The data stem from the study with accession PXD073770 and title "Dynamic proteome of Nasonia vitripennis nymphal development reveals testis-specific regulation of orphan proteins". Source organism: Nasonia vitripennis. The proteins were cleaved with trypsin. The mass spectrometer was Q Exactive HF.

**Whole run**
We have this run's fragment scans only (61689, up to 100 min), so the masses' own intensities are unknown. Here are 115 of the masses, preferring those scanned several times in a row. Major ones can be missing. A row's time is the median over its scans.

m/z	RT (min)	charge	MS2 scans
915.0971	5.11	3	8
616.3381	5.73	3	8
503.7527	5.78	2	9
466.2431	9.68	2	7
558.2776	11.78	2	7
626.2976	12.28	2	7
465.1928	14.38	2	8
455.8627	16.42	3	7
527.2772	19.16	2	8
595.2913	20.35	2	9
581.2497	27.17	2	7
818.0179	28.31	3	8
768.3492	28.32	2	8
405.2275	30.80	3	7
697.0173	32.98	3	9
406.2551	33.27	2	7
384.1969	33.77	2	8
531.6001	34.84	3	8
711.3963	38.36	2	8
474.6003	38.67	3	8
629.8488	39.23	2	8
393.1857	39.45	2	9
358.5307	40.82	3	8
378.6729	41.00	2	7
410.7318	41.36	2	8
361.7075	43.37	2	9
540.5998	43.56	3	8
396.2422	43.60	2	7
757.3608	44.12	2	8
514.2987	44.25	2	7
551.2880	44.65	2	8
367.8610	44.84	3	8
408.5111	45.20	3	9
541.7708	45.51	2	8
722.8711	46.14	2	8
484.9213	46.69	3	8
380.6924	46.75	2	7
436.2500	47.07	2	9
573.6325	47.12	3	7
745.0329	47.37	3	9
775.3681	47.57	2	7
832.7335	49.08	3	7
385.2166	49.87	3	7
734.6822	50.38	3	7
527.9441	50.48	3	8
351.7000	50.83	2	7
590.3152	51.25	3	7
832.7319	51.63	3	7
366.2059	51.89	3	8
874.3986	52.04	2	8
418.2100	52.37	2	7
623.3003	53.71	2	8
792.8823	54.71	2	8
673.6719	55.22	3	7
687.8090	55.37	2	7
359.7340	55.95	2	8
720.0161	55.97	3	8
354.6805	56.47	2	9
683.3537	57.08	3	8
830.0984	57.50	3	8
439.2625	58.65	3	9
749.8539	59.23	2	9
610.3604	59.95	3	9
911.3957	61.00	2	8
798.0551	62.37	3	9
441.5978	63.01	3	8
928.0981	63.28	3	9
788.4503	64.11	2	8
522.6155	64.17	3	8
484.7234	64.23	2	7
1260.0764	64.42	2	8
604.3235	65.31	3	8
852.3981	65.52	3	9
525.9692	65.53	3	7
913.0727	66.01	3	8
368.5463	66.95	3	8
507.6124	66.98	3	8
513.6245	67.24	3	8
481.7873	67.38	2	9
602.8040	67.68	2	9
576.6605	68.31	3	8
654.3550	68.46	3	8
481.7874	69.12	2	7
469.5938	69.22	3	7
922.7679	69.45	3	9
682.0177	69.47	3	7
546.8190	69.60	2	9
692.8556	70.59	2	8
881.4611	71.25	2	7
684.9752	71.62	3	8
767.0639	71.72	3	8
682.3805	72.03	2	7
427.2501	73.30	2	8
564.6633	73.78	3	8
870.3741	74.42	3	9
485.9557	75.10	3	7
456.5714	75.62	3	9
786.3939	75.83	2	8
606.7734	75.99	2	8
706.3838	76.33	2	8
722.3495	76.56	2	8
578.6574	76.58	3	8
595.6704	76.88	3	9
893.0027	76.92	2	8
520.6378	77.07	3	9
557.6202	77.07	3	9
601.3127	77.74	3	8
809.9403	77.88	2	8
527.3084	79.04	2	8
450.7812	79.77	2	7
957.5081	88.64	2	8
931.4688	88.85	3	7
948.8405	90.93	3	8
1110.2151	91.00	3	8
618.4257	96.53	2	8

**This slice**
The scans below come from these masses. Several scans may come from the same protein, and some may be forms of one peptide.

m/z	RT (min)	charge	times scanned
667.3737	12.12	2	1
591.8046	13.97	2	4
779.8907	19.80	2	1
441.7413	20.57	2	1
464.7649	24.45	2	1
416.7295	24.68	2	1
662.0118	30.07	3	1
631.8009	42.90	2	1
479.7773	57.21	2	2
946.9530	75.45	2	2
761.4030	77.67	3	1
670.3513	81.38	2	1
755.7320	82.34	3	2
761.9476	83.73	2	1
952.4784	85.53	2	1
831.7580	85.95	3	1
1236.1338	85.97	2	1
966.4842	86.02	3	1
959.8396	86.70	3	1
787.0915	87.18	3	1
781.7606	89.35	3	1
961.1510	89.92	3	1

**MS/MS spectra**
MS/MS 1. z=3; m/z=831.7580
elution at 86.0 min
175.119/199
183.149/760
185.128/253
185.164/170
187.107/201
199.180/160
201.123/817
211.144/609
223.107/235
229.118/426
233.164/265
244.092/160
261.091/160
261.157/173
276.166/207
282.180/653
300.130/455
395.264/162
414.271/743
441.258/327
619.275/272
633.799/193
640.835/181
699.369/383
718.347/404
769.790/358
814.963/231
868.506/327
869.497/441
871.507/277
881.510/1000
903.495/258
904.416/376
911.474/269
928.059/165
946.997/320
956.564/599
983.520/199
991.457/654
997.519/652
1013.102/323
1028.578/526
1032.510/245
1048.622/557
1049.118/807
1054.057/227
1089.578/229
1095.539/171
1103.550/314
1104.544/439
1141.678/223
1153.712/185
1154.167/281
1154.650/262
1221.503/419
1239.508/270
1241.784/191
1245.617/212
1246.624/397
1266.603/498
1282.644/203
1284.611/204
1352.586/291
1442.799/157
Ions assigned:
- 414.271: y4
- 881.510: y8
- 441.258: y8^2
- 1028.578: y9
- 229.118: b2
- 1239.508: b12
- 1352.586: b13
- 187.107: y2-NH3
- 1221.503: b12-H2O
- 201.123: a2
Sequence: DIATNAENETASIIFPEQLPLGK with a sodium ion in place of a proton (+21.982 Da) (unlocalised) 0.40
From: Aminopeptidase (A0A7M7H8G4), if the peptide is right

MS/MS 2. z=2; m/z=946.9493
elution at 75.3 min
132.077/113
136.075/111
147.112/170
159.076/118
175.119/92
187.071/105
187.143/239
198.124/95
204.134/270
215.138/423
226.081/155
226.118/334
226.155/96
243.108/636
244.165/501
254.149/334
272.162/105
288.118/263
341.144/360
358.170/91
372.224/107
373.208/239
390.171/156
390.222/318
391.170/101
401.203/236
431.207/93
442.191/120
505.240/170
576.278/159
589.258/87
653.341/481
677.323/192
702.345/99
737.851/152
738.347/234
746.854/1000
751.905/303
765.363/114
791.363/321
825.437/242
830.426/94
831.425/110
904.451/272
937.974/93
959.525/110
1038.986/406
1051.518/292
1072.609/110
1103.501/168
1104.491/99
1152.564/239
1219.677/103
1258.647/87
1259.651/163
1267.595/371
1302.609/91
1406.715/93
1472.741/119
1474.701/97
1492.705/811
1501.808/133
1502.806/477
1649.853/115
Ions assigned:
- 147.112: y1
- 204.134: y2
- 505.240: y4
- 576.278: y5
- 677.323: y6
- 791.363: y7
- 904.451: y8
- 1051.518: y9
- 1152.564: y10
- 1267.595: y11
- 1492.705: y13
- 746.854: y13^2
- 215.138: b2
- 272.162: b3
- 401.203: b4
- 1474.701: y13-H2O
- 737.851: y13-H2O^2
- 738.347: y13-NH3^2
- 254.149: b3-H2O
- 187.143: a2
- 244.165: a3
- 373.208: a4
- 159.076: internal TG
- 187.071: internal GE
- 198.124: internal PQ-CO
- 226.118: internal PQ
- 288.118: internal TGE
- 341.144: internal PQD
- 442.191: internal PQDT
- 589.258: internal PQDTF
- 702.345: internal PQDTFL
Sequence: ITGEPQDTFLNTADWGK 0.90
From: Beta-galactosidase (A0A7M7G3Q9)
Likely also present: NKDMYIPSSLENFSTSMKDPAFYR/3 at m/z 947.78, with y1 175.119, b3 358.170, y5 653.341, b6 765.363, y11 1302.609

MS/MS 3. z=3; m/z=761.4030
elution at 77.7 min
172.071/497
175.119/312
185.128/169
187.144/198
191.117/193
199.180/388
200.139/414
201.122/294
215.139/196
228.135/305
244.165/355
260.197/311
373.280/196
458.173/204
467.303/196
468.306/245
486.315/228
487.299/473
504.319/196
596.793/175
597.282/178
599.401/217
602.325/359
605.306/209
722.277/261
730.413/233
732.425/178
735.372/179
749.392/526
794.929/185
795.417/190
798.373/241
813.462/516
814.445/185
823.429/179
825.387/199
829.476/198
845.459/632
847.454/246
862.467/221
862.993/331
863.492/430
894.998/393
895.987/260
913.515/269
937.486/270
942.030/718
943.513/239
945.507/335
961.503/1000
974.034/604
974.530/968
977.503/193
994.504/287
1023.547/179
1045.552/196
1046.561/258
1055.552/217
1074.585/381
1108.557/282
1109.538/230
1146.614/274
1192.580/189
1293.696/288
Ions assigned:
- 175.119: y1
- 487.299: y4
- 602.325: y5
- 749.392: y6
- 862.467: y7
- 794.929: y13^2
- 845.459: y14^2
- 894.998: y15^2
- 945.507: y16^2
- 974.034: y17^2
- 1055.552: y18^2
- 172.071: b2
- 1192.580: b11
- 596.793: b11^2
- 813.462: y14-CH4SO^2
- 862.993: y15-CH4SO^2
- 913.515: y16-CH4SO^2
- 942.030: y17-CH4SO^2
- 1046.561: y18-H2O^2
- 863.492: y15-CH4SO^2 iso1
- 974.530: y17^2 iso1
Sequence: GNYGTVTM[Oxidation]RPVLNLFDLQAR at M+1 0.98
From: Beta-galactosidase (A0A7M7G3Q9)

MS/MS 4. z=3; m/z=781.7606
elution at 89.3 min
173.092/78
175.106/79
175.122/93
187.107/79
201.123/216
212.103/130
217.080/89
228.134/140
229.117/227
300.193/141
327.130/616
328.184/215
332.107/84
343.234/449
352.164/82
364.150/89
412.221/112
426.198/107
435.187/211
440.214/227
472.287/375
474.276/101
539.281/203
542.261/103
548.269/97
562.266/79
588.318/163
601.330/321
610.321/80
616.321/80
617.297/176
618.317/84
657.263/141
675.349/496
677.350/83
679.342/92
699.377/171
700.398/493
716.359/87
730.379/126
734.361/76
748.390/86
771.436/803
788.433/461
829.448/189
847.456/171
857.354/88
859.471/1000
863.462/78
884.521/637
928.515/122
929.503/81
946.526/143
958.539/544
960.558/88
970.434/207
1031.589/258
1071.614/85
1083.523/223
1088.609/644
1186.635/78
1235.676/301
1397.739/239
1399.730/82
Ions assigned:
- 343.234: y3
- 474.276: y4
- 588.318: y5
- 675.349: y6
- 788.433: y7
- 859.471: y8
- 958.539: y9
- 1071.614: y10
- 1397.739: y13
- 699.377: y13^2
- 173.092: b2
- 435.187: b4
- 548.269: b5
- 748.390: b7
- 847.456: b8
- 946.526: b9
- 617.297: b6-H2O
- 730.379: b7-H2O
- 829.448: b8-H2O
- 928.515: b9-H2O
- 300.193: internal SLV
- 327.130: internal PND
- 328.184: internal DLV
- 364.150: internal TFD
- 426.198: internal VPND
- 440.214: internal PNDL
- 539.281: internal PNDLV
- 610.321: internal PNDLVA
Sequence: ATFDISLVVPNDLVALSNMPVK 0.99
From: Aminopeptidase (A0A7M7H8G4)

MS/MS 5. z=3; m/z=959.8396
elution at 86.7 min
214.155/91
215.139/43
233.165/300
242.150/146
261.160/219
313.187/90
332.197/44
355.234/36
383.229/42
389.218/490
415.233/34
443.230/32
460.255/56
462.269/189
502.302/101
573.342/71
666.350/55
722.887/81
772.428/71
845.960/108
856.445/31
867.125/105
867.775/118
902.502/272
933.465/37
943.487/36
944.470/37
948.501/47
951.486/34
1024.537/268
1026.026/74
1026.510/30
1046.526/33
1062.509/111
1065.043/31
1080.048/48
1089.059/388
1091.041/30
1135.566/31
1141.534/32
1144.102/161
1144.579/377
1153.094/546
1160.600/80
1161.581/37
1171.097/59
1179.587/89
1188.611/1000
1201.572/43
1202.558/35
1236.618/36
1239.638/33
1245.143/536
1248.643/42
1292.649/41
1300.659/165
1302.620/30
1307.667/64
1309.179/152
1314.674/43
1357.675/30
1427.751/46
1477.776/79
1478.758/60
Ions assigned:
- 1062.509: y9
- 666.350: y11^2
- 722.887: y12^2
- 772.428: y13^2
- 845.960: y14^2
- 902.502: y15^2
- 1024.537: y17^2
- 1089.059: y18^2
- 1153.094: y19^2
- 1188.611: y20^2
- 1245.143: y21^2
- 1309.179: y22^2
- 261.160: b2
- 389.218: b3
- 502.302: b4
- 573.342: b5
- 1201.572: y10-NH3
- 1314.674: y11-NH3
- 1427.751: y12-NH3
- 1080.048: y18-H2O^2
- 1144.579: y19-NH3^2
- 1179.587: y20-H2O^2
- 1300.659: y22-NH3^2
- 233.165: a2
- 214.155: internal LQ-CO
- 242.150: internal LQ
- 313.187: internal QLA
- 355.234: internal LQL
Sequence: FLQLAQEEDLFVLLRPGPYIC[Carbamidomethyl]AER 0.99
From: Beta-galactosidase (A0A7M7G3Q9)

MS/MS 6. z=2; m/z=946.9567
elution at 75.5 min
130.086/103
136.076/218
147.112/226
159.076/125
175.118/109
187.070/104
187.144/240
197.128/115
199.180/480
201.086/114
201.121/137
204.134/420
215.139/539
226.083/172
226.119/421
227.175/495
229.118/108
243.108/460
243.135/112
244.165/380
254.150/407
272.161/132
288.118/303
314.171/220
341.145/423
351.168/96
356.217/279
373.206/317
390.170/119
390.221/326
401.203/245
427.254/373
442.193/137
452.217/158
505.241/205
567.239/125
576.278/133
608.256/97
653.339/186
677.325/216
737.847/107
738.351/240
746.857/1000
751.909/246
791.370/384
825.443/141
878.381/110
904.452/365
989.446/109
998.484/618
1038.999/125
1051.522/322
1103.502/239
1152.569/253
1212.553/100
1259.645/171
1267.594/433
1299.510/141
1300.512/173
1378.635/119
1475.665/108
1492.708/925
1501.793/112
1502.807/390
The same precursor as scan 2 and at about the same time. Recurring here: that scan's y6, y7, y8, y9, y10, y11, y13 and y13^2.
Ions assigned:
- 147.112: y1
- 204.134: y2
- 505.241: y4
- 576.278: y5
- 677.325: y6
- 791.370: y7
- 904.452: y8
- 1051.522: y9
- 1152.569: y10
- 1267.594: y11
- 1492.708: y13
- 746.857: y13^2
- 215.139: b2
- 272.161: b3
- 401.203: b4
- 130.086: y1-NH3
- 1378.635: y12-NH3
- 737.847: y13-H2O^2
- 738.351: y13-NH3^2
- 197.128: b2-H2O
- 254.150: b3-H2O
- 187.144: a2
- 244.165: a3
- 373.206: a4
- 159.076: internal TG
- 187.070: internal GE
- 226.119: internal PQ
- 288.118: internal TGE
- 341.145: internal PQD
- 442.193: internal PQDT
Sequence: ITGEPQDTFLNTADWGK 0.99
From: Beta-galactosidase (A0A7M7G3Q9)

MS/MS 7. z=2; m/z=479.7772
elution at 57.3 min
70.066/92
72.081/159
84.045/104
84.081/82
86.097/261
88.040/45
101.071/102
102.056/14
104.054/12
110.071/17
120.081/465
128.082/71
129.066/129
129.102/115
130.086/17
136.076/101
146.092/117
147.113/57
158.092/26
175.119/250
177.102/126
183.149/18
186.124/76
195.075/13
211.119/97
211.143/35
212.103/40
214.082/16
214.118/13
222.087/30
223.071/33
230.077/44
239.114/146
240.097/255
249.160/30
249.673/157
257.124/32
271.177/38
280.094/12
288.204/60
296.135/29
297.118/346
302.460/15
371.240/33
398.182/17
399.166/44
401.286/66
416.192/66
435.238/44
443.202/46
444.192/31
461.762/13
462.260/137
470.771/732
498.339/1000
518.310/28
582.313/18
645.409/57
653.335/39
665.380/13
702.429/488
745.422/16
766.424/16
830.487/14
Ions assigned:
- 175.119: y1
- 288.204: y2
- 401.286: y3
- 498.339: y4
- 249.673: y4^2
- 645.409: y5
- 702.429: y6
- 830.487: y7
- 257.124: b2
- 158.092: y1-NH3
- 271.177: y2-NH3
- 239.114: b2-H2O
- 240.097: b2-NH3
- 296.135: b3-H2O
- 297.118: b3-NH3
- 443.202: b4-H2O
- 444.192: b4-NH3
- 653.335: b6-H2O
- 766.424: b7-H2O
- 101.071: a1
- 470.771: precursor-H2O^2
- 183.149: internal PL-CO
- 211.143: internal PL
- 70.066: immonium P
- 84.045: immonium Q-NH3
- 86.097: immonium L/I
- 120.081: immonium F
Sequence: QQGFPLLR 0.99
From: Aminopeptidase (A0A7M7H8G4)

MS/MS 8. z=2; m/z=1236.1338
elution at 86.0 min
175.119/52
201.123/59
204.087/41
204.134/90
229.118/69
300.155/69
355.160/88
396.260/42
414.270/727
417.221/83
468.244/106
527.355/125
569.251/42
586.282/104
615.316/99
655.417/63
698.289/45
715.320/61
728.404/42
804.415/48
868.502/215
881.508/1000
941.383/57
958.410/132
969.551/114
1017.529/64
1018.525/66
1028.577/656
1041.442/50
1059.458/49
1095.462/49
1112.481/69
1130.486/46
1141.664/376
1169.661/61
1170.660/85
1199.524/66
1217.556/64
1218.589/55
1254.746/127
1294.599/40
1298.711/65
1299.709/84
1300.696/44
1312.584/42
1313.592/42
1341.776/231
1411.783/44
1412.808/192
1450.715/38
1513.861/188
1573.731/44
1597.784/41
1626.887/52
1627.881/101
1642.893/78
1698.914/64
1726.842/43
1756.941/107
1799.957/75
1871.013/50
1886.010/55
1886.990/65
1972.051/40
Ions assigned:
- 204.134: y2
- 414.270: y4
- 527.355: y5
- 655.417: y6
- 881.508: y8
- 1028.577: y9
- 1141.664: y10
- 1254.746: y11
- 1341.776: y12
- 1412.808: y13
- 1513.861: y14
- 1642.893: y15
- 1756.941: y16
- 229.118: b2
- 300.155: b3
- 586.282: b6
- 715.320: b7
- 958.410: b9
- 1059.458: b10
- 1130.486: b11
- 396.260: y4-H2O
- 569.251: b6-NH3
- 941.383: b9-NH3
- 1041.442: b10-H2O
- 1112.481: b11-H2O
- 1199.524: b12-H2O
- 1313.592: b13-NH3
- 1573.731: b15-NH3
- 201.123: a2
- 355.160: internal PEQ
- 468.244: internal PEQL
Sequence: DIATNAENETASIIFPEQLPLGK 0.99
From: Aminopeptidase (A0A7M7H8G4)

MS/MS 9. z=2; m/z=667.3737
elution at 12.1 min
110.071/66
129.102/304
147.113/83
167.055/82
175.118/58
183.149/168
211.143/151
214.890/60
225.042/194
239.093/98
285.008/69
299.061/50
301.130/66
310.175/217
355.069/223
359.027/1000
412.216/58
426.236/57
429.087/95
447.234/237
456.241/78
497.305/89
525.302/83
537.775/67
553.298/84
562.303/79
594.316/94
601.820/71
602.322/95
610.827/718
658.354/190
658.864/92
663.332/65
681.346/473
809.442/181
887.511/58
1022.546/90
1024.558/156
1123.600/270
Ions assigned:
- 147.113: y1
- 310.175: y2
- 447.234: y3
- 681.346: y5
- 809.442: y6
- 1022.546: y8
- 1123.600: y9
- 562.303: y9^2
- 610.827: y10^2
- 211.143: b2
- 426.236: b4
- 525.302: b5
- 887.511: b8
- 1024.558: b9
- 594.316: b10^2
- 129.102: y1-H2O
- 553.298: y9-H2O^2
- 601.820: y10-H2O^2
- 602.322: y10-NH3^2
- 183.149: a2
- 497.305: a5
- 658.864: precursor-NH3^2
- 301.130: internal HY
- 412.216: internal PTNV
- 110.071: immonium H
Sequence: LPTNVKPHHYK 0.99
From: Aminopeptidase (A0A7M7H8G4)

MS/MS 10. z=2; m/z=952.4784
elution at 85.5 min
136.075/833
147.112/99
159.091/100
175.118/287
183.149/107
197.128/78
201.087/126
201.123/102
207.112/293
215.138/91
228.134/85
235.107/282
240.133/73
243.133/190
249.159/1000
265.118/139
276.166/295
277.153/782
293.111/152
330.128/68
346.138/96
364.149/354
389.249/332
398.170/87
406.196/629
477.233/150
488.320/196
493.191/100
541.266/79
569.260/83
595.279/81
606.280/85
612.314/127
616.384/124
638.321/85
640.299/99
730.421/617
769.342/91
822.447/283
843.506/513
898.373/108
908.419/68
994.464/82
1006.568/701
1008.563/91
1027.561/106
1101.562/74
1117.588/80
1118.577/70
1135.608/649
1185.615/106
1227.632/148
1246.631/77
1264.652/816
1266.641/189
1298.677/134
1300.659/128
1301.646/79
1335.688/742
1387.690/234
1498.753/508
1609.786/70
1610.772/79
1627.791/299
Ions assigned:
- 175.118: y1
- 276.166: y2
- 389.249: y3
- 488.320: y4
- 616.384: y5
- 730.421: y6
- 843.506: y7
- 1006.568: y8
- 1135.608: y9
- 1264.652: y10
- 1335.688: y11
- 1498.753: y12
- 1627.791: y13
- 277.153: b2
- 406.196: b3
- 569.260: b4
- 640.299: b5
- 769.342: b6
- 898.373: b7
- 1117.588: y9-H2O
- 1118.577: y9-NH3
- 1246.631: y10-H2O
- 1609.786: y13-H2O
- 1610.772: b13-H2O
- 249.159: a2
- 541.266: a4
- 197.128: internal LT-H2O
- 201.087: internal AE
- 207.112: internal YA-CO
- 215.138: internal LT
- 228.134: internal LN
- 235.107: internal YA
- 243.133: internal LE
- 265.118: internal EY-CO
- 293.111: internal EY
- 330.128: internal AEE
- 346.138: internal EYA-H2O
- 364.149: internal EYA
- 477.233: internal LEYA
- 493.191: internal EYAE
- 136.075: immonium Y
Sequence: YLEYAEEYLNQVLTR 0.99
From: Beta-galactosidase (A0A7M7G3Q9)

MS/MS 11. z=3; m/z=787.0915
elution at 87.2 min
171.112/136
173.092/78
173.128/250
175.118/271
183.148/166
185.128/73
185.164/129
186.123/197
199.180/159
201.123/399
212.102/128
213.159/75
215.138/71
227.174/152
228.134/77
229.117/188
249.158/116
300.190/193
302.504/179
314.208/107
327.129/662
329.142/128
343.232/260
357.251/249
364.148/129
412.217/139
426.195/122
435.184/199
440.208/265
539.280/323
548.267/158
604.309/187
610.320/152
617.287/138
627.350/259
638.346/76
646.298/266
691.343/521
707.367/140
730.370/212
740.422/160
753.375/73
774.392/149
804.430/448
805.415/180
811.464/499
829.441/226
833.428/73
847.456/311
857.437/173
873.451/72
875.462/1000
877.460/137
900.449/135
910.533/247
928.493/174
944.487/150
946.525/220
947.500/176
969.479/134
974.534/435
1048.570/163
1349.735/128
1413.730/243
Compared with scan 4, this peptide measures about 15.99 Da heavier. Recurring here: scan 4's b2, b4, b5, b8, b9 and y3. Shifted by that mass: scan 4's y5 to 604.309, y6 to 691.343, y7 to 804.430, y8 to 875.462, y9 to 974.534.
Ions assigned:
- 343.232: y3
- 604.309: y5
- 691.343: y6
- 804.430: y7
- 875.462: y8
- 974.534: y9
- 1413.730: y13
- 707.367: y13^2
- 173.092: b2
- 435.184: b4
- 548.267: b5
- 847.456: b8
- 946.525: b9
- 740.422: y7-CH4SO
- 811.464: y8-CH4SO
- 910.533: y9-CH4SO
- 1349.735: y13-CH4SO
- 617.287: b6-H2O
- 730.370: b7-H2O
- 829.441: b8-H2O
- 300.190: internal SLV
- 314.208: internal ISL
- 327.129: internal PND
- 364.148: internal TFD
- 426.195: internal VPND
- 539.280: internal PNDLV
- 610.320: internal PNDLVA
Sequence: ATFDISLVVPNDLVALSNM[Oxidation]PVK 0.99
From: Aminopeptidase (A0A7M7H8G4)

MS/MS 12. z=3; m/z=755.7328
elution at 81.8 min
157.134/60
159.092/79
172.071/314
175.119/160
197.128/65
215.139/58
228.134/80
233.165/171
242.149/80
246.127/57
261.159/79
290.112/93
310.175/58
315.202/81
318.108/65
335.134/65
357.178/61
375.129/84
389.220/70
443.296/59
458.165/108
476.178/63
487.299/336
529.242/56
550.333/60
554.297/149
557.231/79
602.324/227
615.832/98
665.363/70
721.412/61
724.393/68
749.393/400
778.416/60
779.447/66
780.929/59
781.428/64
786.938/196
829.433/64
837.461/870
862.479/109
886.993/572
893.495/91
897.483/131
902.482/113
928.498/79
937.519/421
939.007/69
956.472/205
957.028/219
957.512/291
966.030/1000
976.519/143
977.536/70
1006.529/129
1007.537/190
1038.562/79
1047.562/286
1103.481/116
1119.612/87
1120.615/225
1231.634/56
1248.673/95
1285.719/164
Ions assigned:
- 175.119: y1
- 487.299: y4
- 602.324: y5
- 749.393: y6
- 862.479: y7
- 976.519: y8
- 1285.719: y11
- 721.412: y12^2
- 786.938: y13^2
- 837.461: y14^2
- 886.993: y15^2
- 937.519: y16^2
- 966.030: y17^2
- 1047.562: y18^2
- 172.071: b2
- 335.134: b3
- 778.416: y13-NH3^2
- 957.028: y17-H2O^2
- 957.512: y17-NH3^2
- 1038.562: y18-H2O^2
- 318.108: b3-NH3
- 375.129: b4-NH3
- 476.178: b5-NH3
- 197.128: internal PV
- 228.134: internal LN
- 242.149: internal LQ
- 357.178: internal DLQ
Sequence: GNYGTVTMRPVLNLFDLQAR 0.99
From: Beta-galactosidase (A0A7M7G3Q9)
Likely also present: FLQLNNLDYIVR/2 at m/z 754.42, with b2 261.159, b3 389.220, y4 550.333, y5 665.363, y8 1006.529, y9 1119.612

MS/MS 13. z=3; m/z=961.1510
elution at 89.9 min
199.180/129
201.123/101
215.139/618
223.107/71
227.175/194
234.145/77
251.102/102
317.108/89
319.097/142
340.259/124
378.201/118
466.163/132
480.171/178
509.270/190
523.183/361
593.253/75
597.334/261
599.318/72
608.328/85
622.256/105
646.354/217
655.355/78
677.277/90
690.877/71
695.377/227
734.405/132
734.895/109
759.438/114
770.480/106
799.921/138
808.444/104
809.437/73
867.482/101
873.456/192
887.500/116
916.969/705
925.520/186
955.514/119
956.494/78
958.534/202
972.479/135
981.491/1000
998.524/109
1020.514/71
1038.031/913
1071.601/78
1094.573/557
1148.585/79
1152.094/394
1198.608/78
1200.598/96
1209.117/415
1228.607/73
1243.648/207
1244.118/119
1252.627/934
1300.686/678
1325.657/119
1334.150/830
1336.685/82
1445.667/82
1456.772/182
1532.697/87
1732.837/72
Ions assigned:
- 597.334: y5
- 925.520: y8
- 655.355: y11^2
- 690.877: y12^2
- 734.405: y13^2
- 799.921: y14^2
- 873.456: y15^2
- 916.969: y16^2
- 981.491: y17^2
- 1038.031: y18^2
- 1094.573: y19^2
- 1152.094: y20^2
- 1209.117: y21^2
- 1252.627: y22^2
- 1334.150: y23^2
- 215.139: b2
- 378.201: b3
- 646.354: y11-H2O^2
- 972.479: y17-H2O^2
- 1200.598: y21-NH3^2
- 1244.118: y22-NH3^2
- 1325.657: y23-NH3^2
- 677.277: b6-NH3
- 199.180: internal LL-CO
- 201.123: internal SL
- 223.107: internal YS-CO
- 227.175: internal LL
- 251.102: internal YS
- 317.108: internal SND
- 480.171: internal YSND
Sequence: TLYSNDLLESFMSAIRDQSLPPLDR 0.99
From: Aminopeptidase (A0A7M7H8G4)

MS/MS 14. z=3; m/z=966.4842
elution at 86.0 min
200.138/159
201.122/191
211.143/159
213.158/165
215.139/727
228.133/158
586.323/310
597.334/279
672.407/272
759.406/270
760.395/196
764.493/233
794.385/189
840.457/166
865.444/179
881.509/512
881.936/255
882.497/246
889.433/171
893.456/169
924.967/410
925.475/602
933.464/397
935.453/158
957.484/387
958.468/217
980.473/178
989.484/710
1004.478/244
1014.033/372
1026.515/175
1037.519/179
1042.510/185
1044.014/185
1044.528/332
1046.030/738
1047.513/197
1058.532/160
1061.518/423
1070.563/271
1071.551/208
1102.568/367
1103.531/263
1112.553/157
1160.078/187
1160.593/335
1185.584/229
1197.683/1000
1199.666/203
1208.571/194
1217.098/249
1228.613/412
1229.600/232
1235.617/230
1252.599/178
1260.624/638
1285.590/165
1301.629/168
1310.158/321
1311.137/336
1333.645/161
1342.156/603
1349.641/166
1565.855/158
Compared with scan 13, the neutral mass is about 16.00 Da heavier. Shared peaks include scan 13's b2 and y5. Moved by the same mass, divided by the ion's charge: that scan's y16^2 to 924.967, y17^2 to 989.484, y18^2 to 1046.030, y19^2 to 1102.568, y20^2 to 1160.078.
Ions assigned:
- 597.334: y5
- 924.967: y16^2
- 989.484: y17^2
- 1046.030: y18^2
- 1102.568: y19^2
- 1160.078: y20^2
- 1217.098: y21^2
- 1260.624: y22^2
- 1342.156: y23^2
- 215.139: b2
- 957.484: y17-CH4SO^2
- 980.473: y17-H2O^2
- 1014.033: y18-CH4SO^2
- 1037.519: y18-NH3^2
- 1310.158: y23-CH4SO^2
- 1333.645: y23-NH3^2
- 925.475: y16^2 iso1
Sequence: TLYSNDLLESFM[Oxidation]SAIRDQSLPPLDR 0.90
From: Aminopeptidase (A0A7M7H8G4)

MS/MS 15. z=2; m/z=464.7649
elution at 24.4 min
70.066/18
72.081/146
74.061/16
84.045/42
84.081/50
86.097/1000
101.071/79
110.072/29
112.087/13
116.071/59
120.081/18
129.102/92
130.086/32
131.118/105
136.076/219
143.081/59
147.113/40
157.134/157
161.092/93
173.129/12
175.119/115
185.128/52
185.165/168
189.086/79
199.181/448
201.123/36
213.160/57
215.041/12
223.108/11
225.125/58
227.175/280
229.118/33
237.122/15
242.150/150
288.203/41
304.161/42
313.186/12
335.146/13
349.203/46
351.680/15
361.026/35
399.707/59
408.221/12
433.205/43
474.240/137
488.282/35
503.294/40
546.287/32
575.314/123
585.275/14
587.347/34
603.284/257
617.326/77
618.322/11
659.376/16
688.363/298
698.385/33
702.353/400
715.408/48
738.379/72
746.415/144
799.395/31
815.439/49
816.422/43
Ions assigned:
- 175.119: y1
- 474.240: y4
- 603.284: y5
- 702.353: y6
- 351.680: y6^2
- 815.439: y7
- 408.221: y7^2
- 227.175: b2
- 585.275: y5-H2O
- 399.707: y7-NH3^2
- 199.181: a2
- 185.165: internal LV-CO
- 201.123: internal VE-CO
- 213.160: internal LV
- 229.118: internal VE
- 72.081: immonium V
- 84.045: immonium E-H2O
- 86.097: immonium L/I
- 101.071: immonium Q
- 112.087: immonium R-NH3
Sequence: LLVENQGR 0.95
From: Beta-galactosidase (A0A7M7G3Q9)

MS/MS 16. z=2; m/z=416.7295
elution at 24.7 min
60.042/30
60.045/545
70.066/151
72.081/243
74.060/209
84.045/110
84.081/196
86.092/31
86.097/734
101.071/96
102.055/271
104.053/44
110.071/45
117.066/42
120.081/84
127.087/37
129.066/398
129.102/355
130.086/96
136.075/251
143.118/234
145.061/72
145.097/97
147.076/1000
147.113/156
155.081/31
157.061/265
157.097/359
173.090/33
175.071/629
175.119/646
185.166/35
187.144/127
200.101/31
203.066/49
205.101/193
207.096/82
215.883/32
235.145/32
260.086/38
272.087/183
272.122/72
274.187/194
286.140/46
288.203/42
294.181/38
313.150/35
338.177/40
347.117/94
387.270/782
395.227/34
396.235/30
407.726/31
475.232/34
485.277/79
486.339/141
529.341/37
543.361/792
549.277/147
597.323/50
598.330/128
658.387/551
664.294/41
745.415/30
Ions assigned:
- 175.119: y1
- 274.187: y2
- 387.270: y3
- 486.339: y4
- 543.361: y5
- 658.387: y6
- 745.415: y7
- 175.071: b2
- 347.117: b4
- 157.061: b2-H2O
- 272.087: b3-H2O
- 60.045: a1
- 147.076: a2
- 407.726: precursor-H2O^2
- 129.102: internal GV-CO
- 157.097: internal GV
- 203.066: internal SD
- 260.086: internal SDG
- 272.122: internal DGV
- 72.081: immonium V
- 86.097: immonium L/I
Sequence: SSDGVLVR 0.99
From: Aminopeptidase (A0A7M7H8G4)

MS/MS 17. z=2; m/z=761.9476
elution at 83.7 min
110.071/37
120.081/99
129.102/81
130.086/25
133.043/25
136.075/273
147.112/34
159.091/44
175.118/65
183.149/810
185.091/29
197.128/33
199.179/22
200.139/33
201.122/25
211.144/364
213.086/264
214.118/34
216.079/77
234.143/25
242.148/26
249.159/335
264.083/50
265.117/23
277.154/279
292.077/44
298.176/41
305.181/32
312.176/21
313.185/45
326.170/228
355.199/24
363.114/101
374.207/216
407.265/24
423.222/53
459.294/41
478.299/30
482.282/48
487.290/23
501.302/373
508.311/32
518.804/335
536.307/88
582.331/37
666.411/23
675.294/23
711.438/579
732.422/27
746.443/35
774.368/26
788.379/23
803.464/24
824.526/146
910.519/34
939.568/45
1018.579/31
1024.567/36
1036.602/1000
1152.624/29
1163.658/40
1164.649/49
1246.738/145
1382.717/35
Ions assigned:
- 147.112: y1
- 234.143: y2
- 305.181: y3
- 501.302: y5
- 711.438: y7
- 824.526: y8
- 1036.602: y10
- 518.804: y10^2
- 1246.738: y12
- 277.154: b2
- 374.207: b3
- 487.290: b4
- 129.102: y1-H2O
- 130.086: y1-NH3
- 249.159: a2
- 459.294: a4
- 183.149: internal LP-CO
- 185.091: internal PD-CO
- 197.128: internal PV
- 211.144: internal LP
- 213.086: internal PD
- 326.170: internal IPD
- 355.199: internal PVAS
- 407.265: internal PIPV
- 423.222: internal PIPD
- 478.299: internal PIPVA
- 536.307: internal PIPDI
- 136.075: immonium Y
Sequence: YLPIPDIPIPVASK 0.99
From: Beta-galactosidase (A0A7M7G3Q9)
Likely also present: C[Carbamidomethyl]MALAQLLTEQNFPAIGIHR/3 at m/z 761.73, with y1 175.118, b2 292.077, y2 312.176, b3 363.114, y4 482.282, b6 675.294, b7 788.379, y8 910.519, y9 1024.567, y10 1152.624, y12 1382.717

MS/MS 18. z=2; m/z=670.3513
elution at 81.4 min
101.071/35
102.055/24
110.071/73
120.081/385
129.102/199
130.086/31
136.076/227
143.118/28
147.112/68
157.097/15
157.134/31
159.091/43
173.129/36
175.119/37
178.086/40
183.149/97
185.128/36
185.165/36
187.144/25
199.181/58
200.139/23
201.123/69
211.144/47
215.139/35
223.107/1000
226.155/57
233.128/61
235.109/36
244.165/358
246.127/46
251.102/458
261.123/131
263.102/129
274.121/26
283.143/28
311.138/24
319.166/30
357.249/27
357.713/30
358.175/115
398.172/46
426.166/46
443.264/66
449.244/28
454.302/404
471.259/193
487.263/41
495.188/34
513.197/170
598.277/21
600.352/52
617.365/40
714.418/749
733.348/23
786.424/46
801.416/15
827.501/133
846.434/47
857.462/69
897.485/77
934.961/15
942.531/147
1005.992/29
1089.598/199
Ions assigned:
- 147.112: y1
- 244.165: y2
- 357.249: y3
- 454.302: y4
- 617.365: y5
- 714.418: y6
- 357.713: y6^2
- 827.501: y7
- 942.531: y8
- 1089.598: y9
- 251.102: b2
- 398.172: b3
- 513.197: b4
- 129.102: y1-H2O
- 130.086: y1-NH3
- 226.155: y2-H2O
- 495.188: b4-H2O
- 223.107: a2
- 183.149: internal IP-CO
- 211.144: internal IP
- 233.128: internal PY-CO
- 235.109: internal FD-CO
- 261.123: internal PY
- 263.102: internal FD
- 283.143: internal YF-CO
- 311.138: internal YF
- 358.175: internal PYP
- 426.166: internal YFD
- 471.259: internal IPYP
- 120.081: immonium F
- 136.076: immonium Y
Sequence: SYFDIPYPLPK 0.99
From: Aminopeptidase (A0A7M7H8G4)

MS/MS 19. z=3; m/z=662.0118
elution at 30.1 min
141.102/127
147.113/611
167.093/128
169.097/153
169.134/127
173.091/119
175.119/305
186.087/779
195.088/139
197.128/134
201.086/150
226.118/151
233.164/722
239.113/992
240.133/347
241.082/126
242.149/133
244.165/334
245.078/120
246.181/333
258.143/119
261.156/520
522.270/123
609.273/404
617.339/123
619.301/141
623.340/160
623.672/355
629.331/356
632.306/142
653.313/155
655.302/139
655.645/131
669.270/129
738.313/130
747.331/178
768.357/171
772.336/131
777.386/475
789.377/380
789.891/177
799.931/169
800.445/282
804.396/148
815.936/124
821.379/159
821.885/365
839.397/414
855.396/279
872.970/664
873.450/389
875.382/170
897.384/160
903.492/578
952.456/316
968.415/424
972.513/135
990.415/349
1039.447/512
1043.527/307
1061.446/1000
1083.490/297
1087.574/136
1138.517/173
Ions assigned:
- 147.113: y1
- 246.181: y2
- 804.396: y7
- 903.492: y8
- 815.936: y15^2
- 872.970: y16^2
- 239.113: b2
- 669.270: b6
- 768.357: b7
- 839.397: b8
- 952.456: b9
- 821.379: b8-H2O
Sequence: THNAMNVALKVDDAKEVK at M+1 0.85
From: Beta-galactosidase (A0A7M7G3Q9)

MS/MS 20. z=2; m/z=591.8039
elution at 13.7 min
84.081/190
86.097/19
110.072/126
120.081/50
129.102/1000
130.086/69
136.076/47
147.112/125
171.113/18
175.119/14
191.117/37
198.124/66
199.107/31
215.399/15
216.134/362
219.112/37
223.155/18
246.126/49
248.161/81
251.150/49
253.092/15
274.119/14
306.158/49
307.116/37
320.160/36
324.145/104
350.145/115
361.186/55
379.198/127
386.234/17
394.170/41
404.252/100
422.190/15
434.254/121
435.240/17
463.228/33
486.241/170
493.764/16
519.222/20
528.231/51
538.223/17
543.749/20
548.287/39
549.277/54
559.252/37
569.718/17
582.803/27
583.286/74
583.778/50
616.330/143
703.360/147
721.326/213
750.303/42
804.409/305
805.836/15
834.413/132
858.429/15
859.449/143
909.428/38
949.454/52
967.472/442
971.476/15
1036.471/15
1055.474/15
Ions assigned:
- 147.112: y1
- 404.252: y4
- 616.330: y6
- 703.360: y7
- 804.409: y8
- 967.472: y9
- 548.287: y10^2
- 216.134: b2
- 379.198: b3
- 129.102: y1-H2O
- 130.086: y1-NH3
- 949.454: y9-H2O
- 198.124: b2-H2O
- 199.107: b2-NH3
- 361.186: b3-H2O
- 582.803: precursor-H2O^2
- 583.286: precursor-NH3^2
- 84.081: immonium K-NH3
- 136.076: immonium Y
Sequence: SKYTSPDGTVK 0.99
From: Aminopeptidase (A0A7M7H8G4)

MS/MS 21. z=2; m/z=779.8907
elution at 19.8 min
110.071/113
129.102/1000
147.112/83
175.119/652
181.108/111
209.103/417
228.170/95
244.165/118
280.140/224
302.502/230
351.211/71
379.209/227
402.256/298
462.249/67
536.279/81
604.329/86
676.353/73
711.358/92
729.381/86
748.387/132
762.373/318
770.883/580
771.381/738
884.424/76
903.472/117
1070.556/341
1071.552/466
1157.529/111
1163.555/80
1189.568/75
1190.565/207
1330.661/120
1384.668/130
Ions assigned:
- 175.119: y1
- 402.256: y3
- 711.358: y13^2
- 209.103: b2
- 280.140: b3
- 379.209: b4
- 884.424: b8
- 1157.529: b11
- 1384.668: b13
- 1163.555: y10-NH3
- 462.249: b5-H2O
- 181.108: a2
- 770.883: precursor-H2O^2
- 771.381: precursor-NH3^2
- 110.071: immonium H
Sequence: HAAVTQFEASDARR 0.99
From: Aminopeptidase (A0A7M7H8G4)

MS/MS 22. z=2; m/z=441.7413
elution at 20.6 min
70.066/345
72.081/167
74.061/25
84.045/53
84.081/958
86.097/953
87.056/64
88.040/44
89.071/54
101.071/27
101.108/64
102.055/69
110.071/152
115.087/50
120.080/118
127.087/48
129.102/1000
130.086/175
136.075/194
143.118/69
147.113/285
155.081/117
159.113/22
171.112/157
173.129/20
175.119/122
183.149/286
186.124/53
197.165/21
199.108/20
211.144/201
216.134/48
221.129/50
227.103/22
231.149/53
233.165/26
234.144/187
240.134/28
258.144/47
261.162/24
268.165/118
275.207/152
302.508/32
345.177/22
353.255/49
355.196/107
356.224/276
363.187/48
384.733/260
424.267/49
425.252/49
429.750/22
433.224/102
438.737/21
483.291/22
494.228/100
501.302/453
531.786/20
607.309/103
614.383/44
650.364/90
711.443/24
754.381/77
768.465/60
Ions assigned:
- 147.113: y1
- 234.144: y2
- 363.187: y3
- 494.228: y4
- 607.309: y5
- 754.381: y6
- 129.102: y1-H2O
- 130.086: y1-NH3
- 216.134: y2-H2O
- 345.177: y3-H2O
- 101.108: a1
- 433.224: precursor-NH3^2
- 84.045: immonium E-H2O
- 84.081: immonium K-NH3
- 86.097: immonium L/I
- 102.055: immonium E
- 120.080: immonium F
Sequence: KFIMESK 0.99
From: Aminopeptidase (A0A7M7H8G4)

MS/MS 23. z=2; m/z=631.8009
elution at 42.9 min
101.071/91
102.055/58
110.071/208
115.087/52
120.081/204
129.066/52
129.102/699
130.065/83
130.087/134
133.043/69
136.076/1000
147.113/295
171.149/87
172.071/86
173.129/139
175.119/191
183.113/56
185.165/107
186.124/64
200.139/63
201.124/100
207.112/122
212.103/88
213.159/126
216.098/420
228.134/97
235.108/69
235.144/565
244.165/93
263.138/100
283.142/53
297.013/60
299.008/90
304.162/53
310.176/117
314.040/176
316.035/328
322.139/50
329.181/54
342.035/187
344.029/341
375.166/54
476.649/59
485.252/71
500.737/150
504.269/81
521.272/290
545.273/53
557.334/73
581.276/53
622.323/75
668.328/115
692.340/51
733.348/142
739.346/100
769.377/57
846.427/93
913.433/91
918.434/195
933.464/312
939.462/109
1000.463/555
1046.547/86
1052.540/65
Ions assigned:
- 175.119: y1
- 485.252: y3
- 769.377: y5
- 913.433: y7
- 1000.463: y8
- 500.737: y8^2
- 263.138: b2
- 235.144: a2
- 110.071: immonium H
- 120.081: immonium F
- 136.076: immonium Y
Sequence: YVSGSFHYFR 0.99
From: Beta-galactosidase (A0A7M7G3Q9)
Likely also present: TNISINDSIER/2 at m/z 631.32, with b2 216.098, y2 304.162, b3 329.181, y6 733.348, y7 846.427, y8 933.464, y9 1046.547

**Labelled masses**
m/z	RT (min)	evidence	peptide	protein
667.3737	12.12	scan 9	LPTNVKPHHYK	Aminopeptidase (A0A7M7H8G4)
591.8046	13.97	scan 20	SKYTSPDGTVK	Aminopeptidase (A0A7M7H8G4)
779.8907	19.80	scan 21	HAAVTQFEASDARR	Aminopeptidase (A0A7M7H8G4)
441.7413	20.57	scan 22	KFIMESK	Aminopeptidase (A0A7M7H8G4)
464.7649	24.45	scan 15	LLVENQGR	Beta-galactosidase (A0A7M7G3Q9)
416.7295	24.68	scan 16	SSDGVLVR	Aminopeptidase (A0A7M7H8G4)
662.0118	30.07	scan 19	THNAMNVALKVDDAKEVK at M+1	Beta-galactosidase (A0A7M7G3Q9)
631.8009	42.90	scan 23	YVSGSFHYFR	Beta-galactosidase (A0A7M7G3Q9)
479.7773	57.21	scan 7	QQGFPLLR	Aminopeptidase (A0A7M7H8G4)
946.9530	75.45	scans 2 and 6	ITGEPQDTFLNTADWGK	Beta-galactosidase (A0A7M7G3Q9)
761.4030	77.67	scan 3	GNYGTVTM[Oxidation]RPVLNLFDLQAR at M+1	Beta-galactosidase (A0A7M7G3Q9)
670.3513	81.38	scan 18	SYFDIPYPLPK	Aminopeptidase (A0A7M7H8G4)
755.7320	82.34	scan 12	GNYGTVTMRPVLNLFDLQAR	Beta-galactosidase (A0A7M7G3Q9)
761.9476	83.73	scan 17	YLPIPDIPIPVASK	Beta-galactosidase (A0A7M7G3Q9)
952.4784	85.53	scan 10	YLEYAEEYLNQVLTR	Beta-galactosidase (A0A7M7G3Q9)
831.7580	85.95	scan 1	DIATNAENETASIIFPEQLPLGK with a sodium ion in place of a proton (+21.982 Da); the site is not settled (only a guess)	Aminopeptidase (A0A7M7H8G4), if the peptide is right
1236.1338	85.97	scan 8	DIATNAENETASIIFPEQLPLGK	Aminopeptidase (A0A7M7H8G4)
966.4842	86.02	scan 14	TLYSNDLLESFM[Oxidation]SAIRDQSLPPLDR	Aminopeptidase (A0A7M7H8G4)
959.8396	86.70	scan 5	FLQLAQEEDLFVLLRPGPYIC[Carbamidomethyl]AER	Beta-galactosidase (A0A7M7G3Q9)
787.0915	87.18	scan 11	ATFDISLVVPNDLVALSNM[Oxidation]PVK	Aminopeptidase (A0A7M7H8G4)
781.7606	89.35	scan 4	ATFDISLVVPNDLVALSNMPVK	Aminopeptidase (A0A7M7H8G4)
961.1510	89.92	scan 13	TLYSNDLLESFMSAIRDQSLPPLDR	Aminopeptidase (A0A7M7H8G4)

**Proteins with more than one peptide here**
- Scans 2, 3, 5, 6, 10, 12, 15, 17, 19 and 23: 8 peptides of Beta-galactosidase (A0A7M7G3Q9). These scans cover residues 48-57, 105-128, 153-167, 358-391, 458-483 and 551-567 of its 638 residues.
- Scans 4, 7, 8, 9, 11, 13, 14, 16, 18, 20, 21 and 22: 10 peptides of Aminopeptidase (A0A7M7H8G4). These scans cover residues 131-141, 196-218, 240-264, 276-297, 336-343, 370-380, 576-583, 635-641 and 668-692 of its 989 residues. Scan 1 may belong here too.